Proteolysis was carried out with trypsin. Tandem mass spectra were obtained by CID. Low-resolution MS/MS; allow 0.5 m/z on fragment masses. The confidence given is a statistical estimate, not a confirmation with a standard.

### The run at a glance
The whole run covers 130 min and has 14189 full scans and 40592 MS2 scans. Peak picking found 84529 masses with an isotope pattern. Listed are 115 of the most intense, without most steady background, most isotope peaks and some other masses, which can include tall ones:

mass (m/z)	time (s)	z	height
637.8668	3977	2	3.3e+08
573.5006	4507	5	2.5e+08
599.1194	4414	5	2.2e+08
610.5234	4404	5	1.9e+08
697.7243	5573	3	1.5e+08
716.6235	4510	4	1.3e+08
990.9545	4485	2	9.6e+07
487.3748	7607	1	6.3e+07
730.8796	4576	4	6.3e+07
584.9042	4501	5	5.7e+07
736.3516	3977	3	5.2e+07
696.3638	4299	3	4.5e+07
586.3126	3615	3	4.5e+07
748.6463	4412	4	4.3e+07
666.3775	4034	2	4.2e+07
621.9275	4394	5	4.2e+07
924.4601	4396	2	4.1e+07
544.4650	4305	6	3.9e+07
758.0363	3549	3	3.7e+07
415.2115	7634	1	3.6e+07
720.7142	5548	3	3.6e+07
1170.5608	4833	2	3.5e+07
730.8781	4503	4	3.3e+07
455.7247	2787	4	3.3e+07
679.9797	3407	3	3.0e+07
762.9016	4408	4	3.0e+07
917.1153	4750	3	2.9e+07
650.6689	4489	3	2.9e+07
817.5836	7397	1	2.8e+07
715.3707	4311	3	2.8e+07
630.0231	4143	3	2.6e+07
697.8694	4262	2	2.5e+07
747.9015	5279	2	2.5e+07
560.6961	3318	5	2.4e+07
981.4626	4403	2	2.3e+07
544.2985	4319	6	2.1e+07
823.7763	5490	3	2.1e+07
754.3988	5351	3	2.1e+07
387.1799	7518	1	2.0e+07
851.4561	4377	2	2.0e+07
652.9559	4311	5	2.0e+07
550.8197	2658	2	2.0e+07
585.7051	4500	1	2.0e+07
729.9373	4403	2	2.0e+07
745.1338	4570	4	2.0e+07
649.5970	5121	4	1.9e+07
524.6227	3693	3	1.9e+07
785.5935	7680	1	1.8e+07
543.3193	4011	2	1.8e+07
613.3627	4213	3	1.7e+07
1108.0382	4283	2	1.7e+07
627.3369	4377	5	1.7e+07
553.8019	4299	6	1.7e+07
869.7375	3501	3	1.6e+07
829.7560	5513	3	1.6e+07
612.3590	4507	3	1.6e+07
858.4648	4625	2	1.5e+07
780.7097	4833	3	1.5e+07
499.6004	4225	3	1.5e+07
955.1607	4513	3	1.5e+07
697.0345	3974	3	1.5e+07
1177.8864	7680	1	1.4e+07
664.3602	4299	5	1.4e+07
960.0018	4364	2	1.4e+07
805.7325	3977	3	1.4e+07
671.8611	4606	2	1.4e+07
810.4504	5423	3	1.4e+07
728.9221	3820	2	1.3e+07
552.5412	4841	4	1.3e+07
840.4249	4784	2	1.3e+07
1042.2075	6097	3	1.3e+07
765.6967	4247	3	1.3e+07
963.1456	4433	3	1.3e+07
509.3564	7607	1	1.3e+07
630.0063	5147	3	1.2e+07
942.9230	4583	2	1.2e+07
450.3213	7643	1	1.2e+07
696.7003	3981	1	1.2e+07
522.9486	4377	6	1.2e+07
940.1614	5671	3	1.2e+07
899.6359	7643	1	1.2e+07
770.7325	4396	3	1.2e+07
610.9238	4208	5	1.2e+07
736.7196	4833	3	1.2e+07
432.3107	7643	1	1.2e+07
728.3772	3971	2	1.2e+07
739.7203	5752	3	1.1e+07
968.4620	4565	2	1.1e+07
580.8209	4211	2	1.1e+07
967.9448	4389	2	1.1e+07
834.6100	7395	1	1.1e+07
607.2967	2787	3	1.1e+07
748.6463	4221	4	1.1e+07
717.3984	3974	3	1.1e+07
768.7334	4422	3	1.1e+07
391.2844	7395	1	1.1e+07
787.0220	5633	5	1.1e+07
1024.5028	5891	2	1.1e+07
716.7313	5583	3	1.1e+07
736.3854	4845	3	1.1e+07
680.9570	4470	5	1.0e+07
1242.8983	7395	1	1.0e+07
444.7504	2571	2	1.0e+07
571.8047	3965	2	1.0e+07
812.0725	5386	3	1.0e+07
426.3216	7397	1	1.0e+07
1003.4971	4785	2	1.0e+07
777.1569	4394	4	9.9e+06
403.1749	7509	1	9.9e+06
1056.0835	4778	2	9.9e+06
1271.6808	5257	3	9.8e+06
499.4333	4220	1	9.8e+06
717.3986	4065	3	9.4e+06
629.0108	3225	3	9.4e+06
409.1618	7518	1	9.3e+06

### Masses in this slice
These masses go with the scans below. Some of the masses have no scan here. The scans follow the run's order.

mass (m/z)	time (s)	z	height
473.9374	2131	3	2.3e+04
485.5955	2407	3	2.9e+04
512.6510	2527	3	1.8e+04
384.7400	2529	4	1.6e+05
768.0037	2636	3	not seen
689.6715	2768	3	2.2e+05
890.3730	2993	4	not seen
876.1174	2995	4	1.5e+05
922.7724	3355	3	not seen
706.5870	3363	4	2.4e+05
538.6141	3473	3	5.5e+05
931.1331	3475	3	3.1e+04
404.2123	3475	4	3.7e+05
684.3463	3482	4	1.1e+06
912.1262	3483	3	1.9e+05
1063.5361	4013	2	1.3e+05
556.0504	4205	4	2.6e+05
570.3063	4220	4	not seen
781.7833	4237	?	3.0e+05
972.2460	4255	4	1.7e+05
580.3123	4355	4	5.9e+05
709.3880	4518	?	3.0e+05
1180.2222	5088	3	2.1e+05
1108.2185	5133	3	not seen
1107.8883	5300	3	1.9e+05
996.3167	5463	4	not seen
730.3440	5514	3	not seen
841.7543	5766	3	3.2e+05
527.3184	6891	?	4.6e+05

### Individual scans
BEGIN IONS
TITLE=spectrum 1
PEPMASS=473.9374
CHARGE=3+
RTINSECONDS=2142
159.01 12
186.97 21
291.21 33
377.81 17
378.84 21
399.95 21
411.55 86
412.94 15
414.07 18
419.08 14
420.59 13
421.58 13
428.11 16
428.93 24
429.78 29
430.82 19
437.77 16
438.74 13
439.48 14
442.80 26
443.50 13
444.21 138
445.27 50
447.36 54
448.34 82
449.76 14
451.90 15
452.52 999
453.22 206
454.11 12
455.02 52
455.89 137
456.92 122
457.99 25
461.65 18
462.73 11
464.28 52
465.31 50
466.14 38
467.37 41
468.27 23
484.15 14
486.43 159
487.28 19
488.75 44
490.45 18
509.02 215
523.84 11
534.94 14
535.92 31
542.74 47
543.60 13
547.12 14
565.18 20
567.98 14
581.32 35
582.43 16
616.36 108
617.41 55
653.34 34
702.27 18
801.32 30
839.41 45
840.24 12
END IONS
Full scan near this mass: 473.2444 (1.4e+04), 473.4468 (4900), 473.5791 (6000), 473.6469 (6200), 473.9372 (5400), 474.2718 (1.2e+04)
Peak assignments: none made
Candidate peptides: no peptide assigned

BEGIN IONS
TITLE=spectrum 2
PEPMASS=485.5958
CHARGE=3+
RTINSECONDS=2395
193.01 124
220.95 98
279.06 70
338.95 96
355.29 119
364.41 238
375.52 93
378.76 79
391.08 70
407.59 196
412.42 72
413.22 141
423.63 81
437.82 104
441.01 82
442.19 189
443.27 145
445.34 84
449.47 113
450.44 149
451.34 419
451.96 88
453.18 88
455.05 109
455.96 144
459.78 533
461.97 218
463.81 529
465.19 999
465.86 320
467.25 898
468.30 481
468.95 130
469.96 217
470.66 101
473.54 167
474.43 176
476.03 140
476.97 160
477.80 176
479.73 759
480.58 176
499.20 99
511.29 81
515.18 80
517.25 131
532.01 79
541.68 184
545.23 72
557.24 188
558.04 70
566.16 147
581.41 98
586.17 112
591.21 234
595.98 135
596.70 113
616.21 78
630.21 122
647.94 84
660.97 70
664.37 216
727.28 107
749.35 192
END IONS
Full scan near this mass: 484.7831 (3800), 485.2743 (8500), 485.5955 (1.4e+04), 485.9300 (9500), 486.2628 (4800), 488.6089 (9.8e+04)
Peak assignments:
y(6)++	364.41
b(6)++	413.22
y(7)++	437.82
b(3)+	453.18
b(7)++	469.96
precursor-H2O+++	479.73
y(4)+	517.25
y(10)++	647.94
Candidate peptides:
* C(cam)YEKFPLELKK [secure, 98%]

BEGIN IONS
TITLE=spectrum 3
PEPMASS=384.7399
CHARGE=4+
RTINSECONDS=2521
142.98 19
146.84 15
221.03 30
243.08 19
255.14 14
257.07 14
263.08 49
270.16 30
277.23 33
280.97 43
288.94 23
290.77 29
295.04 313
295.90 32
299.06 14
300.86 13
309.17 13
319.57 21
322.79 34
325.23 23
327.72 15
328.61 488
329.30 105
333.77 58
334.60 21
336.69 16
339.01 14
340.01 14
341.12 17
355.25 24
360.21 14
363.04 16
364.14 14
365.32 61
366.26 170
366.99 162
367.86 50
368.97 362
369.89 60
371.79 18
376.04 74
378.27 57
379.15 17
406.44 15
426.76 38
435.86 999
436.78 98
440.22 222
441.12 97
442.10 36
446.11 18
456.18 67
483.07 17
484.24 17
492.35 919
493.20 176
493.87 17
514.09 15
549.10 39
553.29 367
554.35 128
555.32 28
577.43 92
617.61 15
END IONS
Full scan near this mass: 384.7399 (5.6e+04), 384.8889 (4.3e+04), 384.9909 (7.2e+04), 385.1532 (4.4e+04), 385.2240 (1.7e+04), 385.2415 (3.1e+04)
Peak assignments:
b(2)+	270.16
y(8)+++	328.61
b(6)++	333.77
a(3)+	355.25
b(3)-H2O+	365.32
b(3)-NH3+ or y(9)+++	366.26
y(7)++	435.86
b(4)+	440.22
y(8)++	492.35
b(5)+	553.29
b(5)+ iso1	554.35
y(10)++	577.43
Candidate peptides:
* RILGLLDTHLKTR [secure, 99%]

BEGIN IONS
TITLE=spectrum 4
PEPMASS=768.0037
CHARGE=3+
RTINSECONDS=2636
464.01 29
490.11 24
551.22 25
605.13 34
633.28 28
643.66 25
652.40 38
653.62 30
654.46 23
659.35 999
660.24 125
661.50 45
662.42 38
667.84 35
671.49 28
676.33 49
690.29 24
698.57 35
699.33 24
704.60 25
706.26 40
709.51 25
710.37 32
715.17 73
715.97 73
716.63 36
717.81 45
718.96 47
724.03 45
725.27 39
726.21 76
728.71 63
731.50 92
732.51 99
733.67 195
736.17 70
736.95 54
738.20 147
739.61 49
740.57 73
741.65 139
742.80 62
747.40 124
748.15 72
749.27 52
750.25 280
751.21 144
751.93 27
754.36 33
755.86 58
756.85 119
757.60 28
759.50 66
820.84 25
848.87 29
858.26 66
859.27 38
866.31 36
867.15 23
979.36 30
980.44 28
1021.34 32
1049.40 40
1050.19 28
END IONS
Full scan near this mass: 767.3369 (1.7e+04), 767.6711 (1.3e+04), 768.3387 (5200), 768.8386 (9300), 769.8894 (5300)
Peak assignments: none made
Candidate peptides: not identified

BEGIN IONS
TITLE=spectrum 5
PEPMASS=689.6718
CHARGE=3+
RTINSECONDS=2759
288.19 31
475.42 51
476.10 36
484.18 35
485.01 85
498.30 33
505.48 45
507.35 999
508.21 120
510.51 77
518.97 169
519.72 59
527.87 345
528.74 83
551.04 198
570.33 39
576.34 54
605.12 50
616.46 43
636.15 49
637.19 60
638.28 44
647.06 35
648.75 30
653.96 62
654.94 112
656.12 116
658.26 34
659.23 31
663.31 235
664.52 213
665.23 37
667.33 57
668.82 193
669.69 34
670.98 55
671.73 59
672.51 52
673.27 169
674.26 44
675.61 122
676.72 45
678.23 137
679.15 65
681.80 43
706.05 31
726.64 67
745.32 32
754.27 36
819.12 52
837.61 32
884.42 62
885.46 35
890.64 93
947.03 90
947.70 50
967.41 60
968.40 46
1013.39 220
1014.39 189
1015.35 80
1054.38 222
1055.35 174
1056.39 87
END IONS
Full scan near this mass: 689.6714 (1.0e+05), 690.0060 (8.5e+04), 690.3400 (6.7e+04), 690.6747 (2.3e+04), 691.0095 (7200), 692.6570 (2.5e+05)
Peak assignments:
y(2)+	288.19
y(10)++	507.35
b(9)-H2O++	518.97
b(9)++	527.87
y(11)++	551.04
b(4)+	570.33
b(10)++	576.34
y(6)-NH3+	656.12
b(5)-H2O+	667.33
y(6)+	673.27
y(6)+ iso1	674.26
b(17)++	890.64
b(18)++	947.03
b(8)+	967.41
b(8)+ iso1	968.40
y(10)+	1013.39
b(9)+	1054.38
b(9)+ iso1	1055.35
Candidate peptides:
* (cam)-GWLRDPNASPGDAGEQAIR [favoured, 65%]

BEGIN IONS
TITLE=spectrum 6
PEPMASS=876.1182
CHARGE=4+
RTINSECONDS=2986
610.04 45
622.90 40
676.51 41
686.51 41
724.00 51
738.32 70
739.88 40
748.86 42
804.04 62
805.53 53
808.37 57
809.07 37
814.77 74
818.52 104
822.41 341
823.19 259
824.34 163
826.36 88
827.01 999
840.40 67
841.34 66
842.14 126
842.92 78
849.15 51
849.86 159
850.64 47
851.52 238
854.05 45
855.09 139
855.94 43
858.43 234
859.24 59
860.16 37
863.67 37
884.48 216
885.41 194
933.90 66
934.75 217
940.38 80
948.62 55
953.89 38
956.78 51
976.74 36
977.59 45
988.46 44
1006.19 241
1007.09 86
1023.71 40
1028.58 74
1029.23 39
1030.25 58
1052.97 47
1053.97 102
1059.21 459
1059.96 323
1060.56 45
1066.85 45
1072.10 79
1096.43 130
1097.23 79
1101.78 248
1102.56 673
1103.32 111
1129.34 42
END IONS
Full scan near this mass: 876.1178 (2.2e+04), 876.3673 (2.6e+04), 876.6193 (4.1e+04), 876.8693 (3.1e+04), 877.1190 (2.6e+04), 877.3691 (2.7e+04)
Peak assignments:
y(6)+	738.32
y(14)-H2O++	827.01
y(21)+++	849.86
b(7)+	858.43
b(7)+ iso1	859.24
y(15)++	884.48
y(26)+++	1059.21
y(27)+++	1101.78
Candidate peptides:
* VVQC(cam)SQRPC(cam)EDSC(cam)QPGFSYVLHEGEC(cam)C(cam)GR [probable, 90%]

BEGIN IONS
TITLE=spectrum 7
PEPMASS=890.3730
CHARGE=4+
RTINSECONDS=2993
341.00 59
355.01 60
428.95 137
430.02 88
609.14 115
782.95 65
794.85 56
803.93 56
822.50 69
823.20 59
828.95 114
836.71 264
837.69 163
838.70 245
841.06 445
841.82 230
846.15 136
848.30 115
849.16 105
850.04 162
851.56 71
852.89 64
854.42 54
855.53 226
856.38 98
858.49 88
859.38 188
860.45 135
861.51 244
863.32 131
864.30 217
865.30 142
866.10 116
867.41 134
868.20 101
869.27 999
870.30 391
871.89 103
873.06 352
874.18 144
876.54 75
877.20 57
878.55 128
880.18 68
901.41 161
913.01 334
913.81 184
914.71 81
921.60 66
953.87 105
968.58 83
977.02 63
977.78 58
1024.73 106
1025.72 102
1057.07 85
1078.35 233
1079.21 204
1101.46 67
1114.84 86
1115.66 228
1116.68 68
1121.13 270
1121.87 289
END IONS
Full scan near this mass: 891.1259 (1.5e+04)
Peak assignments:
y(15)+++	609.14
b(13)++	803.93
b(7)+	858.49
y(14)++	864.30
y(7)+	867.41
y(15)++	913.01
y(16)++	977.02
y(17)++	1057.07
y(26)+++	1078.35
b(9)+	1115.66
b(9)+ iso1	1116.68
y(27)+++	1121.13
Candidate peptides:
* VVQC(cam)SQRPC(cam)EDSC(cam)QPGFSYVLH(cam)EGEC(cam)C(cam)GR [outside chance, 30%]

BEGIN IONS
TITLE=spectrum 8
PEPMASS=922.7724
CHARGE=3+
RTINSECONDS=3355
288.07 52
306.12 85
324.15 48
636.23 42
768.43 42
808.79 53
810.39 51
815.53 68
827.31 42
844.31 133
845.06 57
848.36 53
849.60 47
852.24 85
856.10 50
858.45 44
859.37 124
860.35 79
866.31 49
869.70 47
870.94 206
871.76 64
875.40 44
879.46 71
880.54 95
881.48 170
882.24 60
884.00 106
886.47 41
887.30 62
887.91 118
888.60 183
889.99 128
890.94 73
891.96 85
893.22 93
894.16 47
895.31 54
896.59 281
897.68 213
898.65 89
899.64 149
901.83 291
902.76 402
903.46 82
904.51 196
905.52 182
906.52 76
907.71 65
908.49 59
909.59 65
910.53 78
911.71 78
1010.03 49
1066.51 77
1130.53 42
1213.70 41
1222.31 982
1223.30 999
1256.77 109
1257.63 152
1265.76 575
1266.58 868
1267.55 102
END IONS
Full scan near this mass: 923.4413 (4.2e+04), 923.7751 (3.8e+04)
Peak assignments:
b(3)-H2O+	306.12
b(3)+	324.15
y(22)+++	844.31
y(7)+	879.46
y(14)++	880.54
y(23)+++	889.99
y(21)++	1222.31
y(22)-H2O++	1256.77
y(22)++	1265.76
Candidate peptides:
* VHSPSGALEEC(cam)YVTEIDQDKYAVR [probable, 90%]

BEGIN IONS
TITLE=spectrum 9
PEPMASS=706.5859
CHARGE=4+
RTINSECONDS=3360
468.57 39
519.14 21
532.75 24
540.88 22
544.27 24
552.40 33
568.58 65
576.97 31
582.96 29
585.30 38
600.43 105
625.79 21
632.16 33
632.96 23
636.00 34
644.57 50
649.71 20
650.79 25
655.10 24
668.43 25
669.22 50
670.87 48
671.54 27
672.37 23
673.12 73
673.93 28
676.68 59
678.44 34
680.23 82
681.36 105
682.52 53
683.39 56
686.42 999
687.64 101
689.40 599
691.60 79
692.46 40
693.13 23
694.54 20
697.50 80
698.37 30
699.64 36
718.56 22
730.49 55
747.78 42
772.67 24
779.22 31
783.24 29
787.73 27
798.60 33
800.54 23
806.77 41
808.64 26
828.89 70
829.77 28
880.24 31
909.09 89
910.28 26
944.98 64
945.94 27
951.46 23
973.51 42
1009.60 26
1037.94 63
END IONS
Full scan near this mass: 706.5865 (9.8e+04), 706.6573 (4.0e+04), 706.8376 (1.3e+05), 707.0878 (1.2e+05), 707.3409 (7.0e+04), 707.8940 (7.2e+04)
Peak assignments: none made
Candidate peptides:
* (cam)-VHSPSGALEEC(cam)YVTEIDQDKYAVR [uncertain, 45%]
* VH(cam)SPSGALEEC(cam)YVTEIDQDKYAVR [outside chance, 15%]
The site of the modification is ambiguous.

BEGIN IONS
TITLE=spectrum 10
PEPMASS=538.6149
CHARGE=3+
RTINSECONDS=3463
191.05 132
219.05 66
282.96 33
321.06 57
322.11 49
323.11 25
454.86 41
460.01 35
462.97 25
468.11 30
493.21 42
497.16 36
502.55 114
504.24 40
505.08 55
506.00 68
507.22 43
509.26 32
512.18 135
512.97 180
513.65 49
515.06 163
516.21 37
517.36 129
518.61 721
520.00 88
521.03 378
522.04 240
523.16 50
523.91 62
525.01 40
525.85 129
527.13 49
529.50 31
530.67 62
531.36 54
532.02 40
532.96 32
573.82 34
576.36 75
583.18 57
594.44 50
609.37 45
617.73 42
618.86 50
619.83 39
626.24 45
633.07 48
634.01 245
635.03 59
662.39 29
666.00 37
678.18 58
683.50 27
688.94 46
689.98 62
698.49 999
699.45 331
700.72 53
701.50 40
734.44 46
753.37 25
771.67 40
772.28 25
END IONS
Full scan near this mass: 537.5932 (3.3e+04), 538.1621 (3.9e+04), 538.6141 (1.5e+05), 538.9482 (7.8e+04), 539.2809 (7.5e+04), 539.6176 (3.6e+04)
Peak assignments:
a(2)+	191.05
b(2)+	219.05
y(9)++	512.18
y(13)+++	515.06
y(11)++	634.01
y(12)++	698.49
y(7)+	753.37
Candidate peptides:
* AFEDELRGLDAHLK [secure, 99%]

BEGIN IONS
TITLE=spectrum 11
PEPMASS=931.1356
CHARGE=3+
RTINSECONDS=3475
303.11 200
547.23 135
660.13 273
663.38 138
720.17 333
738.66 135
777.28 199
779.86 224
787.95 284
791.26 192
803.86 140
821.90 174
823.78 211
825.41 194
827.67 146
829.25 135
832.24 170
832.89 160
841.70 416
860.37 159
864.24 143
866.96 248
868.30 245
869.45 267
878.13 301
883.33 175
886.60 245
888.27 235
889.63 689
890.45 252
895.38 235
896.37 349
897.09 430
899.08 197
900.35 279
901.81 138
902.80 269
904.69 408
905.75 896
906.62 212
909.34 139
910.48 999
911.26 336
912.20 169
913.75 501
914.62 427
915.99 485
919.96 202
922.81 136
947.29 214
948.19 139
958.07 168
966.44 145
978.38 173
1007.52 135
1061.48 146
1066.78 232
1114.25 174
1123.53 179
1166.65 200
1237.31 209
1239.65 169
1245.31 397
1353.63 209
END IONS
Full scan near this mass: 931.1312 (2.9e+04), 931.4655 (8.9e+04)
Peak assignments:
y(2)+	303.11
y(4)+	547.23
b(11)++	663.38
b(12)++	720.17
b(13)++	777.28
b(14)++	841.70
y(7)+	860.37
b(7)+	869.45
y(15)++	904.69
b(15)++	922.81
y(8)+	947.29
y(8)+ iso1	948.19
b(16)++ or b(8)-NH3+	966.44
b(18)++	1066.78
b(19)-H2O++	1114.25
b(19)++	1123.53
y(10)+ or y(21)++	1239.65
b(21)++	1245.31
y(11)+	1353.63
Candidate peptides:
* (cam)-KQAQVKENENVINEYSSILEDQR [uncertain, 45%]
* KQAQVKE(cam)NENVINEYSSILEDQR [outside chance, 5%]
The site of the modification is ambiguous.

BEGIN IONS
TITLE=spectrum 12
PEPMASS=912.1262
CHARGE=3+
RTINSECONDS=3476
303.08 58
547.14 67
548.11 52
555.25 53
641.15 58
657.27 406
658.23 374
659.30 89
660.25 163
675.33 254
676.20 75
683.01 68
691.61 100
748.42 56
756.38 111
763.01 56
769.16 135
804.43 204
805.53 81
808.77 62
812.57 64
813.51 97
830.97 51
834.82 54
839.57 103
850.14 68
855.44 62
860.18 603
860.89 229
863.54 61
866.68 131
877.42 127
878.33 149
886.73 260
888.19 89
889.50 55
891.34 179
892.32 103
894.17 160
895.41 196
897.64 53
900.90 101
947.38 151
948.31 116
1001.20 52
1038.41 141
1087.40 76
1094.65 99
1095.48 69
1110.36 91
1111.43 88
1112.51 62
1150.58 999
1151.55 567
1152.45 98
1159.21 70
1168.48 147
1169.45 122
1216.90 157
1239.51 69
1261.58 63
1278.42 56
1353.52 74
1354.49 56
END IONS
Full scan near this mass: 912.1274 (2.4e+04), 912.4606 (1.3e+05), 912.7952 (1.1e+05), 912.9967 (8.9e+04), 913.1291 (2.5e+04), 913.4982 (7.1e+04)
Peak assignments:
y(2)+	303.08
y(4)+	547.14
b(5)+	555.25
y(5)+	660.25
b(12)++	691.61
b(13)++	748.42
y(6)-NH3+	756.38
b(7)+	812.57
y(7)+	860.18
y(8)+	947.38
y(8)+ iso1	948.31
b(9)-NH3+ or b(18)++	1038.41
b(19)++	1094.65
y(9)+	1110.36
b(20)++	1159.21
b(21)++	1216.90
y(11)+	1353.52
y(11)+ iso1	1354.49
Candidate peptides:
* KQAQVKENENVINEYSSILEDQR [secure, 99%]

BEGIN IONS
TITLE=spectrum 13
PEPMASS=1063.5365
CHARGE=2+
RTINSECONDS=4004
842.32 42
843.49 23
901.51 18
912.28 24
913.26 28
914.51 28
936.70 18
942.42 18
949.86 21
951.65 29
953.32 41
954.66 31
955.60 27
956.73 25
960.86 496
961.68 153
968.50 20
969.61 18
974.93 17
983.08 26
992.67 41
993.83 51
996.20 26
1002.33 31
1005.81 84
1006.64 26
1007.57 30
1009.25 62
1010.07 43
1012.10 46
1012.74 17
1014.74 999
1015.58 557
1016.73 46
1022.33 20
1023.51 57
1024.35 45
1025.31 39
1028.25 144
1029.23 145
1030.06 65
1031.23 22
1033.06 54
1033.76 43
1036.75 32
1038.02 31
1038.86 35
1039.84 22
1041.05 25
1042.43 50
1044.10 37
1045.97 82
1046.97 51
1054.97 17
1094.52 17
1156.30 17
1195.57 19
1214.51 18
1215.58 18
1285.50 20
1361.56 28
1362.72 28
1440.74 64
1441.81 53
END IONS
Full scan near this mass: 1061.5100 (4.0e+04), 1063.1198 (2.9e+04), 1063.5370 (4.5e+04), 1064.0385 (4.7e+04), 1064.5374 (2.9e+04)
Peak assignments:
b(8)-H3PO4+	901.51
b(7)+	912.28
precursor-H3PO4++	1014.74
y(18)++	1028.25
Candidate peptides:
* ARS(ph)IQEFSLTAPLVAESAR [outside chance, 30%]
* ARSIQEFSLT(ph)APLVAESAR [outside chance, 5%]
The site of the modification is ambiguous.

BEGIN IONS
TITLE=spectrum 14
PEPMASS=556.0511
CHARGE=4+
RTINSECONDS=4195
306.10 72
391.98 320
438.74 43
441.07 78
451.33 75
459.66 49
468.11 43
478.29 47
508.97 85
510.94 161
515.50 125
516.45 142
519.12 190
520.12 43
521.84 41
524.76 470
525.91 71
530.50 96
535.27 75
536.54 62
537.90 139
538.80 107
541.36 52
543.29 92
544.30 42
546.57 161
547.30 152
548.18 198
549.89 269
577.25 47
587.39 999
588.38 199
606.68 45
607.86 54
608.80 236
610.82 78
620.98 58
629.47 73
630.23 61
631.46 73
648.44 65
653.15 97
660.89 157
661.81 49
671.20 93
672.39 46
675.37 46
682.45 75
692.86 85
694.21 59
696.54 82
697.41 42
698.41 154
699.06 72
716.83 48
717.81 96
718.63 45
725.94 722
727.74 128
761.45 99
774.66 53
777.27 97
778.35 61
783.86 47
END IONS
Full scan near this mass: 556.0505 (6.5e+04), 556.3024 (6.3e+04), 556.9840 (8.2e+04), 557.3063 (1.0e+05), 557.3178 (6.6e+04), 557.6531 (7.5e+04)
Peak assignments:
y(10)+++	391.98
b(9)++	524.76
y(10)++	587.39
b(11)++	608.80
y(11)++	660.89
y(12)++	717.81
Candidate peptides:
* GAFRIEINFPAEYPFKPPK [probable, 95%]

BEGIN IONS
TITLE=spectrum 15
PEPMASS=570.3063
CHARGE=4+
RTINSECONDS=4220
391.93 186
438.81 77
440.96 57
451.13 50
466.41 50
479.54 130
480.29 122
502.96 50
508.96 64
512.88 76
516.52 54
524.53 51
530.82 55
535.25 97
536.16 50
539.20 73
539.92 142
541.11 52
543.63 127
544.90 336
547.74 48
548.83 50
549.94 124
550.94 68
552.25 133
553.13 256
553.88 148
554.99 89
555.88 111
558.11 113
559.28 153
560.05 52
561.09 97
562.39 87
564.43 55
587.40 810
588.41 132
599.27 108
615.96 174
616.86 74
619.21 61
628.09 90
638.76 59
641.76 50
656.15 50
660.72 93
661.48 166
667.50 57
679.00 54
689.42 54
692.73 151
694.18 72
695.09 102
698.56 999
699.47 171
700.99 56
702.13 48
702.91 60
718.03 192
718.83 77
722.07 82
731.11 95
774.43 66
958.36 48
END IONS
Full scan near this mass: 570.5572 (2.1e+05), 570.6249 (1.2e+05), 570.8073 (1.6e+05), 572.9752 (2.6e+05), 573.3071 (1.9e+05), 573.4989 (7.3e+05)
Peak assignments: none made
Candidate peptides: unassigned

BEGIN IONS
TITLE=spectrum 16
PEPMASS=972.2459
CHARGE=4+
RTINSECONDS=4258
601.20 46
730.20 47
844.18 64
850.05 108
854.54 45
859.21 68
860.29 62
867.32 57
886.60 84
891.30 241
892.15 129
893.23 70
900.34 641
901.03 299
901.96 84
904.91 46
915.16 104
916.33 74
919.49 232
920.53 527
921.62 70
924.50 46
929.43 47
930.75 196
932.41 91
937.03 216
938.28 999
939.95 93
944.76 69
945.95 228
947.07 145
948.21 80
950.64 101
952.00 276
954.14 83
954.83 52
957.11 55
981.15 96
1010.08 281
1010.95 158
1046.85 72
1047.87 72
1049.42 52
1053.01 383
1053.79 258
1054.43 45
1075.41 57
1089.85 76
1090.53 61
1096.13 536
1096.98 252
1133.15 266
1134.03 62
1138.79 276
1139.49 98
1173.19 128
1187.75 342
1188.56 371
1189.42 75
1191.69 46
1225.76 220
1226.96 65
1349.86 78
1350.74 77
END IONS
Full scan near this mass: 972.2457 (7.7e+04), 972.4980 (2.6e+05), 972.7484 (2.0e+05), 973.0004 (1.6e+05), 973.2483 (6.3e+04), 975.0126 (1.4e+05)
Peak assignments: none made
Candidate peptides: none found

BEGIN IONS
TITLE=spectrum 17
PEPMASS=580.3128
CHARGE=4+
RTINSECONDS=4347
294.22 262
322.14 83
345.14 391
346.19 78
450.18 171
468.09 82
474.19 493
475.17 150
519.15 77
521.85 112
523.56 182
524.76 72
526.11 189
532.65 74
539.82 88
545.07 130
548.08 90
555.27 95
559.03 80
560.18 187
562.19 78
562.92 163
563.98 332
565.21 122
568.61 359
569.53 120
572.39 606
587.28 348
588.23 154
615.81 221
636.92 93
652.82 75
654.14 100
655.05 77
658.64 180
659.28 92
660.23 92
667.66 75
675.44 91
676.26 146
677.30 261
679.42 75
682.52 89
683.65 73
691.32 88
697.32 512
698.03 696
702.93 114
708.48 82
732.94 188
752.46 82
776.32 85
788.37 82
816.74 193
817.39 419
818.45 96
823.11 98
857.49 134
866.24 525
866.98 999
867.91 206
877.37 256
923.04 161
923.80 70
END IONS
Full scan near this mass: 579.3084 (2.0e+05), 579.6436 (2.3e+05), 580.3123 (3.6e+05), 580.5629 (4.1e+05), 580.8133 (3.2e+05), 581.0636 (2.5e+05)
Peak assignments:
y(3)+	345.14
y(4)+	474.19
y(4)+ iso1	475.17
b(10)-H2O++	563.98
y(5)+	587.28
y(5)+ iso1	588.23
b(6)+	675.44
y(18)+++	697.32
y(12)++	708.48
b(7)+ or b(13)++	788.37
b(14)++	817.39
y(8)+	857.49
b(15)++	866.24
b(16)++	923.04
Candidate peptides:
* LDPHLVLDQLR(cit)C(cam)NGVLEGIR [uncertain, 40%]
* LDPHLVLDQLRC(cam)N(deam)GVLEGIR [uncertain, 40%]
* LDPHLVLDQ(deam)LRC(cam)NGVLEGIR [outside chance, 10%]
The site of the modification is ambiguous.

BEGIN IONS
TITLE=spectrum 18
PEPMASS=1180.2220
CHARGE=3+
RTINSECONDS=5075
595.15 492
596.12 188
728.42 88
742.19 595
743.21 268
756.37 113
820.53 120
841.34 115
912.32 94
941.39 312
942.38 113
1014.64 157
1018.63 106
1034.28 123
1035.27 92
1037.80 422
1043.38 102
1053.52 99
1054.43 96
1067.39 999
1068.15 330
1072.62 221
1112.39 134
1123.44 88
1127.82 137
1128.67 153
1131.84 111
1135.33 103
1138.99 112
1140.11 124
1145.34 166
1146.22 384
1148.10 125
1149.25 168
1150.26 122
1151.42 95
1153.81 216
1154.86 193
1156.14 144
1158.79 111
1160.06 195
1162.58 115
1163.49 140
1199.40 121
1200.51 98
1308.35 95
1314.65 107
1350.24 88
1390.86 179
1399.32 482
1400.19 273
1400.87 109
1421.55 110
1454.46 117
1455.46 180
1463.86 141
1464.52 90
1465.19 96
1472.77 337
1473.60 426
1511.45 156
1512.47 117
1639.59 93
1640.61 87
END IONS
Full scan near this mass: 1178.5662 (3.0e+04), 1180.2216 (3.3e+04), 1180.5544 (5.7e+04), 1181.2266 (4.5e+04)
Peak assignments:
y(4)+	595.15
y(4)+ iso1	596.12
y(5)+	742.19
y(5)+ iso1	743.21
y(14)++	756.37
y(15)++	820.53
y(6)+	841.34
y(7)+	912.32
b(16)-H2O++	941.39
b(17)++	1014.64
b(18)++	1043.38
y(9)+	1112.39
y(10)+ or b(10)+	1199.40
b(26)++	1399.32
y(13)+	1454.46
b(12)-H2O+	1455.46
b(27)++	1472.77
b(12)+	1473.60
y(14)+	1511.45
y(14)+ iso1	1512.47
y(15)+	1639.59
y(15)+ iso1	1640.61
Candidate peptides:
* QHTVVDDAWFC(cam)NLITVQGPGTSAEAVFPC(cam)YR [probable, 90%]

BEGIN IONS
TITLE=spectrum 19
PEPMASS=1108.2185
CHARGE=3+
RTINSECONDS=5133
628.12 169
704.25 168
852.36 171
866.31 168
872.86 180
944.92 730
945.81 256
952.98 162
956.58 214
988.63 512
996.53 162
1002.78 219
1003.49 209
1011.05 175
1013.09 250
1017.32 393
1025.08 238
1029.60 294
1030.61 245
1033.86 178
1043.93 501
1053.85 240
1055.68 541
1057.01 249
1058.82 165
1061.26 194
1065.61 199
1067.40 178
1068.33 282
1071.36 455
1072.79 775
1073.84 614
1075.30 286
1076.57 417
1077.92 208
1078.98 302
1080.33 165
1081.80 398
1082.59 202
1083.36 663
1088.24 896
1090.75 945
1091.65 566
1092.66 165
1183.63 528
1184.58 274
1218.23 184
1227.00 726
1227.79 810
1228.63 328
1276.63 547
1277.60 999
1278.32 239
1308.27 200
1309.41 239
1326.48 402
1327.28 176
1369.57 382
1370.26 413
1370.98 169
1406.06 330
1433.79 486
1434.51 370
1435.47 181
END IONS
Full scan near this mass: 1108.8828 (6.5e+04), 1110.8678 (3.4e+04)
Peak assignments:
y(27)+++	1013.09
y(28)+++	1055.68
y(18)++	1090.75
y(19)++	1183.63
y(20)++	1227.00
y(21)++	1276.63
y(22)++	1326.48
y(23)++	1369.57
y(25)++	1433.79
Candidate peptides:
* TGQGLGASVVSWN(deam)DVIVAC(cam)APWQHWNVLEK [outside chance, 35%]
* TGQGLGASVVSWNDVIVAC(cam)APWQHWN(deam)VLEK [outside chance, 25%]
* TGQGLGASVVSWNDVIVAC(cam)APWQ(deam)HWNVLEK [outside chance, 15%]
The site of the modification is ambiguous.

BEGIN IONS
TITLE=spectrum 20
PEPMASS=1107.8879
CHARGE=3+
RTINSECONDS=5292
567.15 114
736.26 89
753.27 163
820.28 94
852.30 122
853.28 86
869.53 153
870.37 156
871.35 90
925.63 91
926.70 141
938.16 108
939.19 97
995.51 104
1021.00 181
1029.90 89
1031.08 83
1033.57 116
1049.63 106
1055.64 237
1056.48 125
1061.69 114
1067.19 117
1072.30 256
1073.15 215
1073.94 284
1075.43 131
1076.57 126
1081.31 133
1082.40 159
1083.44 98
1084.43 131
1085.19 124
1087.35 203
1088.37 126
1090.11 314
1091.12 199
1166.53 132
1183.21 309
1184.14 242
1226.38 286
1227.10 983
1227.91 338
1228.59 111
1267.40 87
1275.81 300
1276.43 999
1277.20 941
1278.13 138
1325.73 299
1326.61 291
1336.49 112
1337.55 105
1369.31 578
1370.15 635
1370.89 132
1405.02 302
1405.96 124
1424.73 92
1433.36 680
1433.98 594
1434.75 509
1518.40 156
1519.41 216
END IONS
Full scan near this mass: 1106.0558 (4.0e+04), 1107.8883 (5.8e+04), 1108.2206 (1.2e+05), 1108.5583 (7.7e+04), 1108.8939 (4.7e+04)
Peak assignments:
b(15)++	736.26
b(10)+	870.37
b(10)+ iso1	871.35
y(7)+	925.63
y(18)++	1090.11
y(19)++	1183.21
y(21)++	1276.43
y(22)++	1325.73
y(10)+	1336.49
y(10)+ iso1	1337.55
y(23)++	1369.31
y(24)++	1405.02
y(25)++	1433.36
y(27)++	1518.40
Candidate peptides:
* TGQGLGASVVSWNDVIVAC(cam)APWQHWNVLEK [probable, 90%]

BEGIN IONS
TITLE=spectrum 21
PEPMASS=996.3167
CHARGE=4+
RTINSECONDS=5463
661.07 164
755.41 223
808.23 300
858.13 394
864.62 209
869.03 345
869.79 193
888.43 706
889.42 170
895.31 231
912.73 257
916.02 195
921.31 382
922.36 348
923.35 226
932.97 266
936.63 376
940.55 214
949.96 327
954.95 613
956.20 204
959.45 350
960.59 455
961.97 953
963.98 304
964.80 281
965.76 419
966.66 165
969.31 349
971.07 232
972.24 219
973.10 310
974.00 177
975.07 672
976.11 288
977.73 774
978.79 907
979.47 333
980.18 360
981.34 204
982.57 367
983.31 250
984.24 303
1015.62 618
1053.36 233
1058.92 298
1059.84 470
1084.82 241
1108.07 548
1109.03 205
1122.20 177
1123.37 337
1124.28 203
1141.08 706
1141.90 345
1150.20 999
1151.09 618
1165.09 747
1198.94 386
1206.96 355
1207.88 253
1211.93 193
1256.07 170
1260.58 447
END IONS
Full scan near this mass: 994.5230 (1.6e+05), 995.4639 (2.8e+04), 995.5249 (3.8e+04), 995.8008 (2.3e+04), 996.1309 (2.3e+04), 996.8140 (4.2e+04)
Peak assignments: none made
Candidate peptides: not identified

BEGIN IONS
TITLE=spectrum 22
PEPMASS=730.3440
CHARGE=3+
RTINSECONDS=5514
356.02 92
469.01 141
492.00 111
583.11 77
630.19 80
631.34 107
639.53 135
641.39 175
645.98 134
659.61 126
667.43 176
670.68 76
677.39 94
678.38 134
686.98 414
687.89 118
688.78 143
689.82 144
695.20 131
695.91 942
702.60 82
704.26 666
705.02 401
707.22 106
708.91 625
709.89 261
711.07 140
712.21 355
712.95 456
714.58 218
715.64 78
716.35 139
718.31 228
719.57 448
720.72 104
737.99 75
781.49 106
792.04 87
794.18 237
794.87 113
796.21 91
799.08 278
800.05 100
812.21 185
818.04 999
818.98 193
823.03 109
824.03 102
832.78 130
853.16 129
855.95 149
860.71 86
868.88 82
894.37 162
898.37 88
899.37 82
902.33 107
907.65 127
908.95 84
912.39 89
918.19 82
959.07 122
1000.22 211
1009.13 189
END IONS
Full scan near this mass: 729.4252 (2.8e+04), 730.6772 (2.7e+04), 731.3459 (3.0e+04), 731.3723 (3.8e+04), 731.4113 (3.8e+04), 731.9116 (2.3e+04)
Peak assignments:
y(4)+	583.11
b(12)-H2O++	630.19
b(13)-H2O++	686.98
b(13)++	695.91
y(5)+	712.21
y(6)+	799.08
y(6)+ iso1	800.05
y(7)+	912.39
Candidate peptides:
* TAFDEAIAELDTLSEE(cam)SYK [outside chance, 20%]
* TAFDEAIAELDTLSE(cam)ESYK [outside chance, 15%]
The site of the modification is ambiguous.

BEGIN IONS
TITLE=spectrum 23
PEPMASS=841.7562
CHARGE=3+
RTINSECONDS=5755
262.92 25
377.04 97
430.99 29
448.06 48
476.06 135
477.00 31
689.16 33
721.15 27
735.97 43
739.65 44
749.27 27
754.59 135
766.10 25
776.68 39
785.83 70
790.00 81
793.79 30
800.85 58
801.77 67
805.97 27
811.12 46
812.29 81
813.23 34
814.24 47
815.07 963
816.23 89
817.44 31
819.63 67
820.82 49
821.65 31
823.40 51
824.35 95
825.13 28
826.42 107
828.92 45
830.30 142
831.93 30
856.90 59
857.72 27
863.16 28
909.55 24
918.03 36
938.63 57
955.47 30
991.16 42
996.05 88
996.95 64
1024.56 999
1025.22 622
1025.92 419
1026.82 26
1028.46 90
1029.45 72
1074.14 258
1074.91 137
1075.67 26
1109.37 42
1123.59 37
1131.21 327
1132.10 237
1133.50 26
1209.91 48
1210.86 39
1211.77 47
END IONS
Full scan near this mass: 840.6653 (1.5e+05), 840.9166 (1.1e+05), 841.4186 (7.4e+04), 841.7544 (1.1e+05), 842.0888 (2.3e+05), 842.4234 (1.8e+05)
Peak assignments:
b(3)+	377.04
b(4)+	476.06
b(4)+ iso1	477.00
y(13)++	735.97
y(20)+++	754.59
y(15)++	856.90
b(16)++	918.03
y(16)++	938.63
y(17)++	996.05
y(18)++	1024.56
y(19)++	1074.14
y(20)++	1131.21
Candidate peptides:
* DFNVGDYIEAVLDRNLAENISR [secure, 99%]

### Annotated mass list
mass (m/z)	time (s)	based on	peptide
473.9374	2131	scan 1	no label
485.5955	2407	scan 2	C(cam)YEKFPLELKK
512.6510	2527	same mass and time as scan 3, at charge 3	RILGLLDTHLKTR
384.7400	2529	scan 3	RILGLLDTHLKTR
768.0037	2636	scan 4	no label
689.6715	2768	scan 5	(cam)-GWLRDPNASPGDAGEQAIR (uncertain)
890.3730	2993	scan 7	VVQC(cam)SQRPC(cam)EDSC(cam)QPGFSYVLH(cam)EGEC(cam)C(cam)GR (only a guess)
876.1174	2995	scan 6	VVQC(cam)SQRPC(cam)EDSC(cam)QPGFSYVLHEGEC(cam)C(cam)GR
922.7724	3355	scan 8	VHSPSGALEEC(cam)YVTEIDQDKYAVR
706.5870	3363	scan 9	(cam)-VHSPSGALEEC(cam)YVTEIDQDKYAVR (only a guess)
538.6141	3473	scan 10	AFEDELRGLDAHLK
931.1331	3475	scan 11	(cam)-KQAQVKENENVINEYSSILEDQR (only a guess)
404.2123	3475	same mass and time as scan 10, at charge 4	AFEDELRGLDAHLK
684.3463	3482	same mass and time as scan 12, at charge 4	KQAQVKENENVINEYSSILEDQR
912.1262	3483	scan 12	KQAQVKENENVINEYSSILEDQR
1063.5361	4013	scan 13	ARS(ph)IQEFSLTAPLVAESAR (only a guess)
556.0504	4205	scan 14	GAFRIEINFPAEYPFKPPK
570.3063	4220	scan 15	no label
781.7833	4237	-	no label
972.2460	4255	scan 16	no label
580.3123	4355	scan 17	LDPHLVLDQLR(cit)C(cam)NGVLEGIR (site uncertain)
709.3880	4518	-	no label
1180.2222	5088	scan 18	QHTVVDDAWFC(cam)NLITVQGPGTSAEAVFPC(cam)YR
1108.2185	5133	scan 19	TGQGLGASVVSWN(deam)DVIVAC(cam)APWQHWNVLEK (only a guess)
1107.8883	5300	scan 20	TGQGLGASVVSWNDVIVAC(cam)APWQHWNVLEK
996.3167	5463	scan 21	no label
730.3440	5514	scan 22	TAFDEAIAELDTLSEE(cam)SYK (only a guess)
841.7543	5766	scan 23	DFNVGDYIEAVLDRNLAENISR
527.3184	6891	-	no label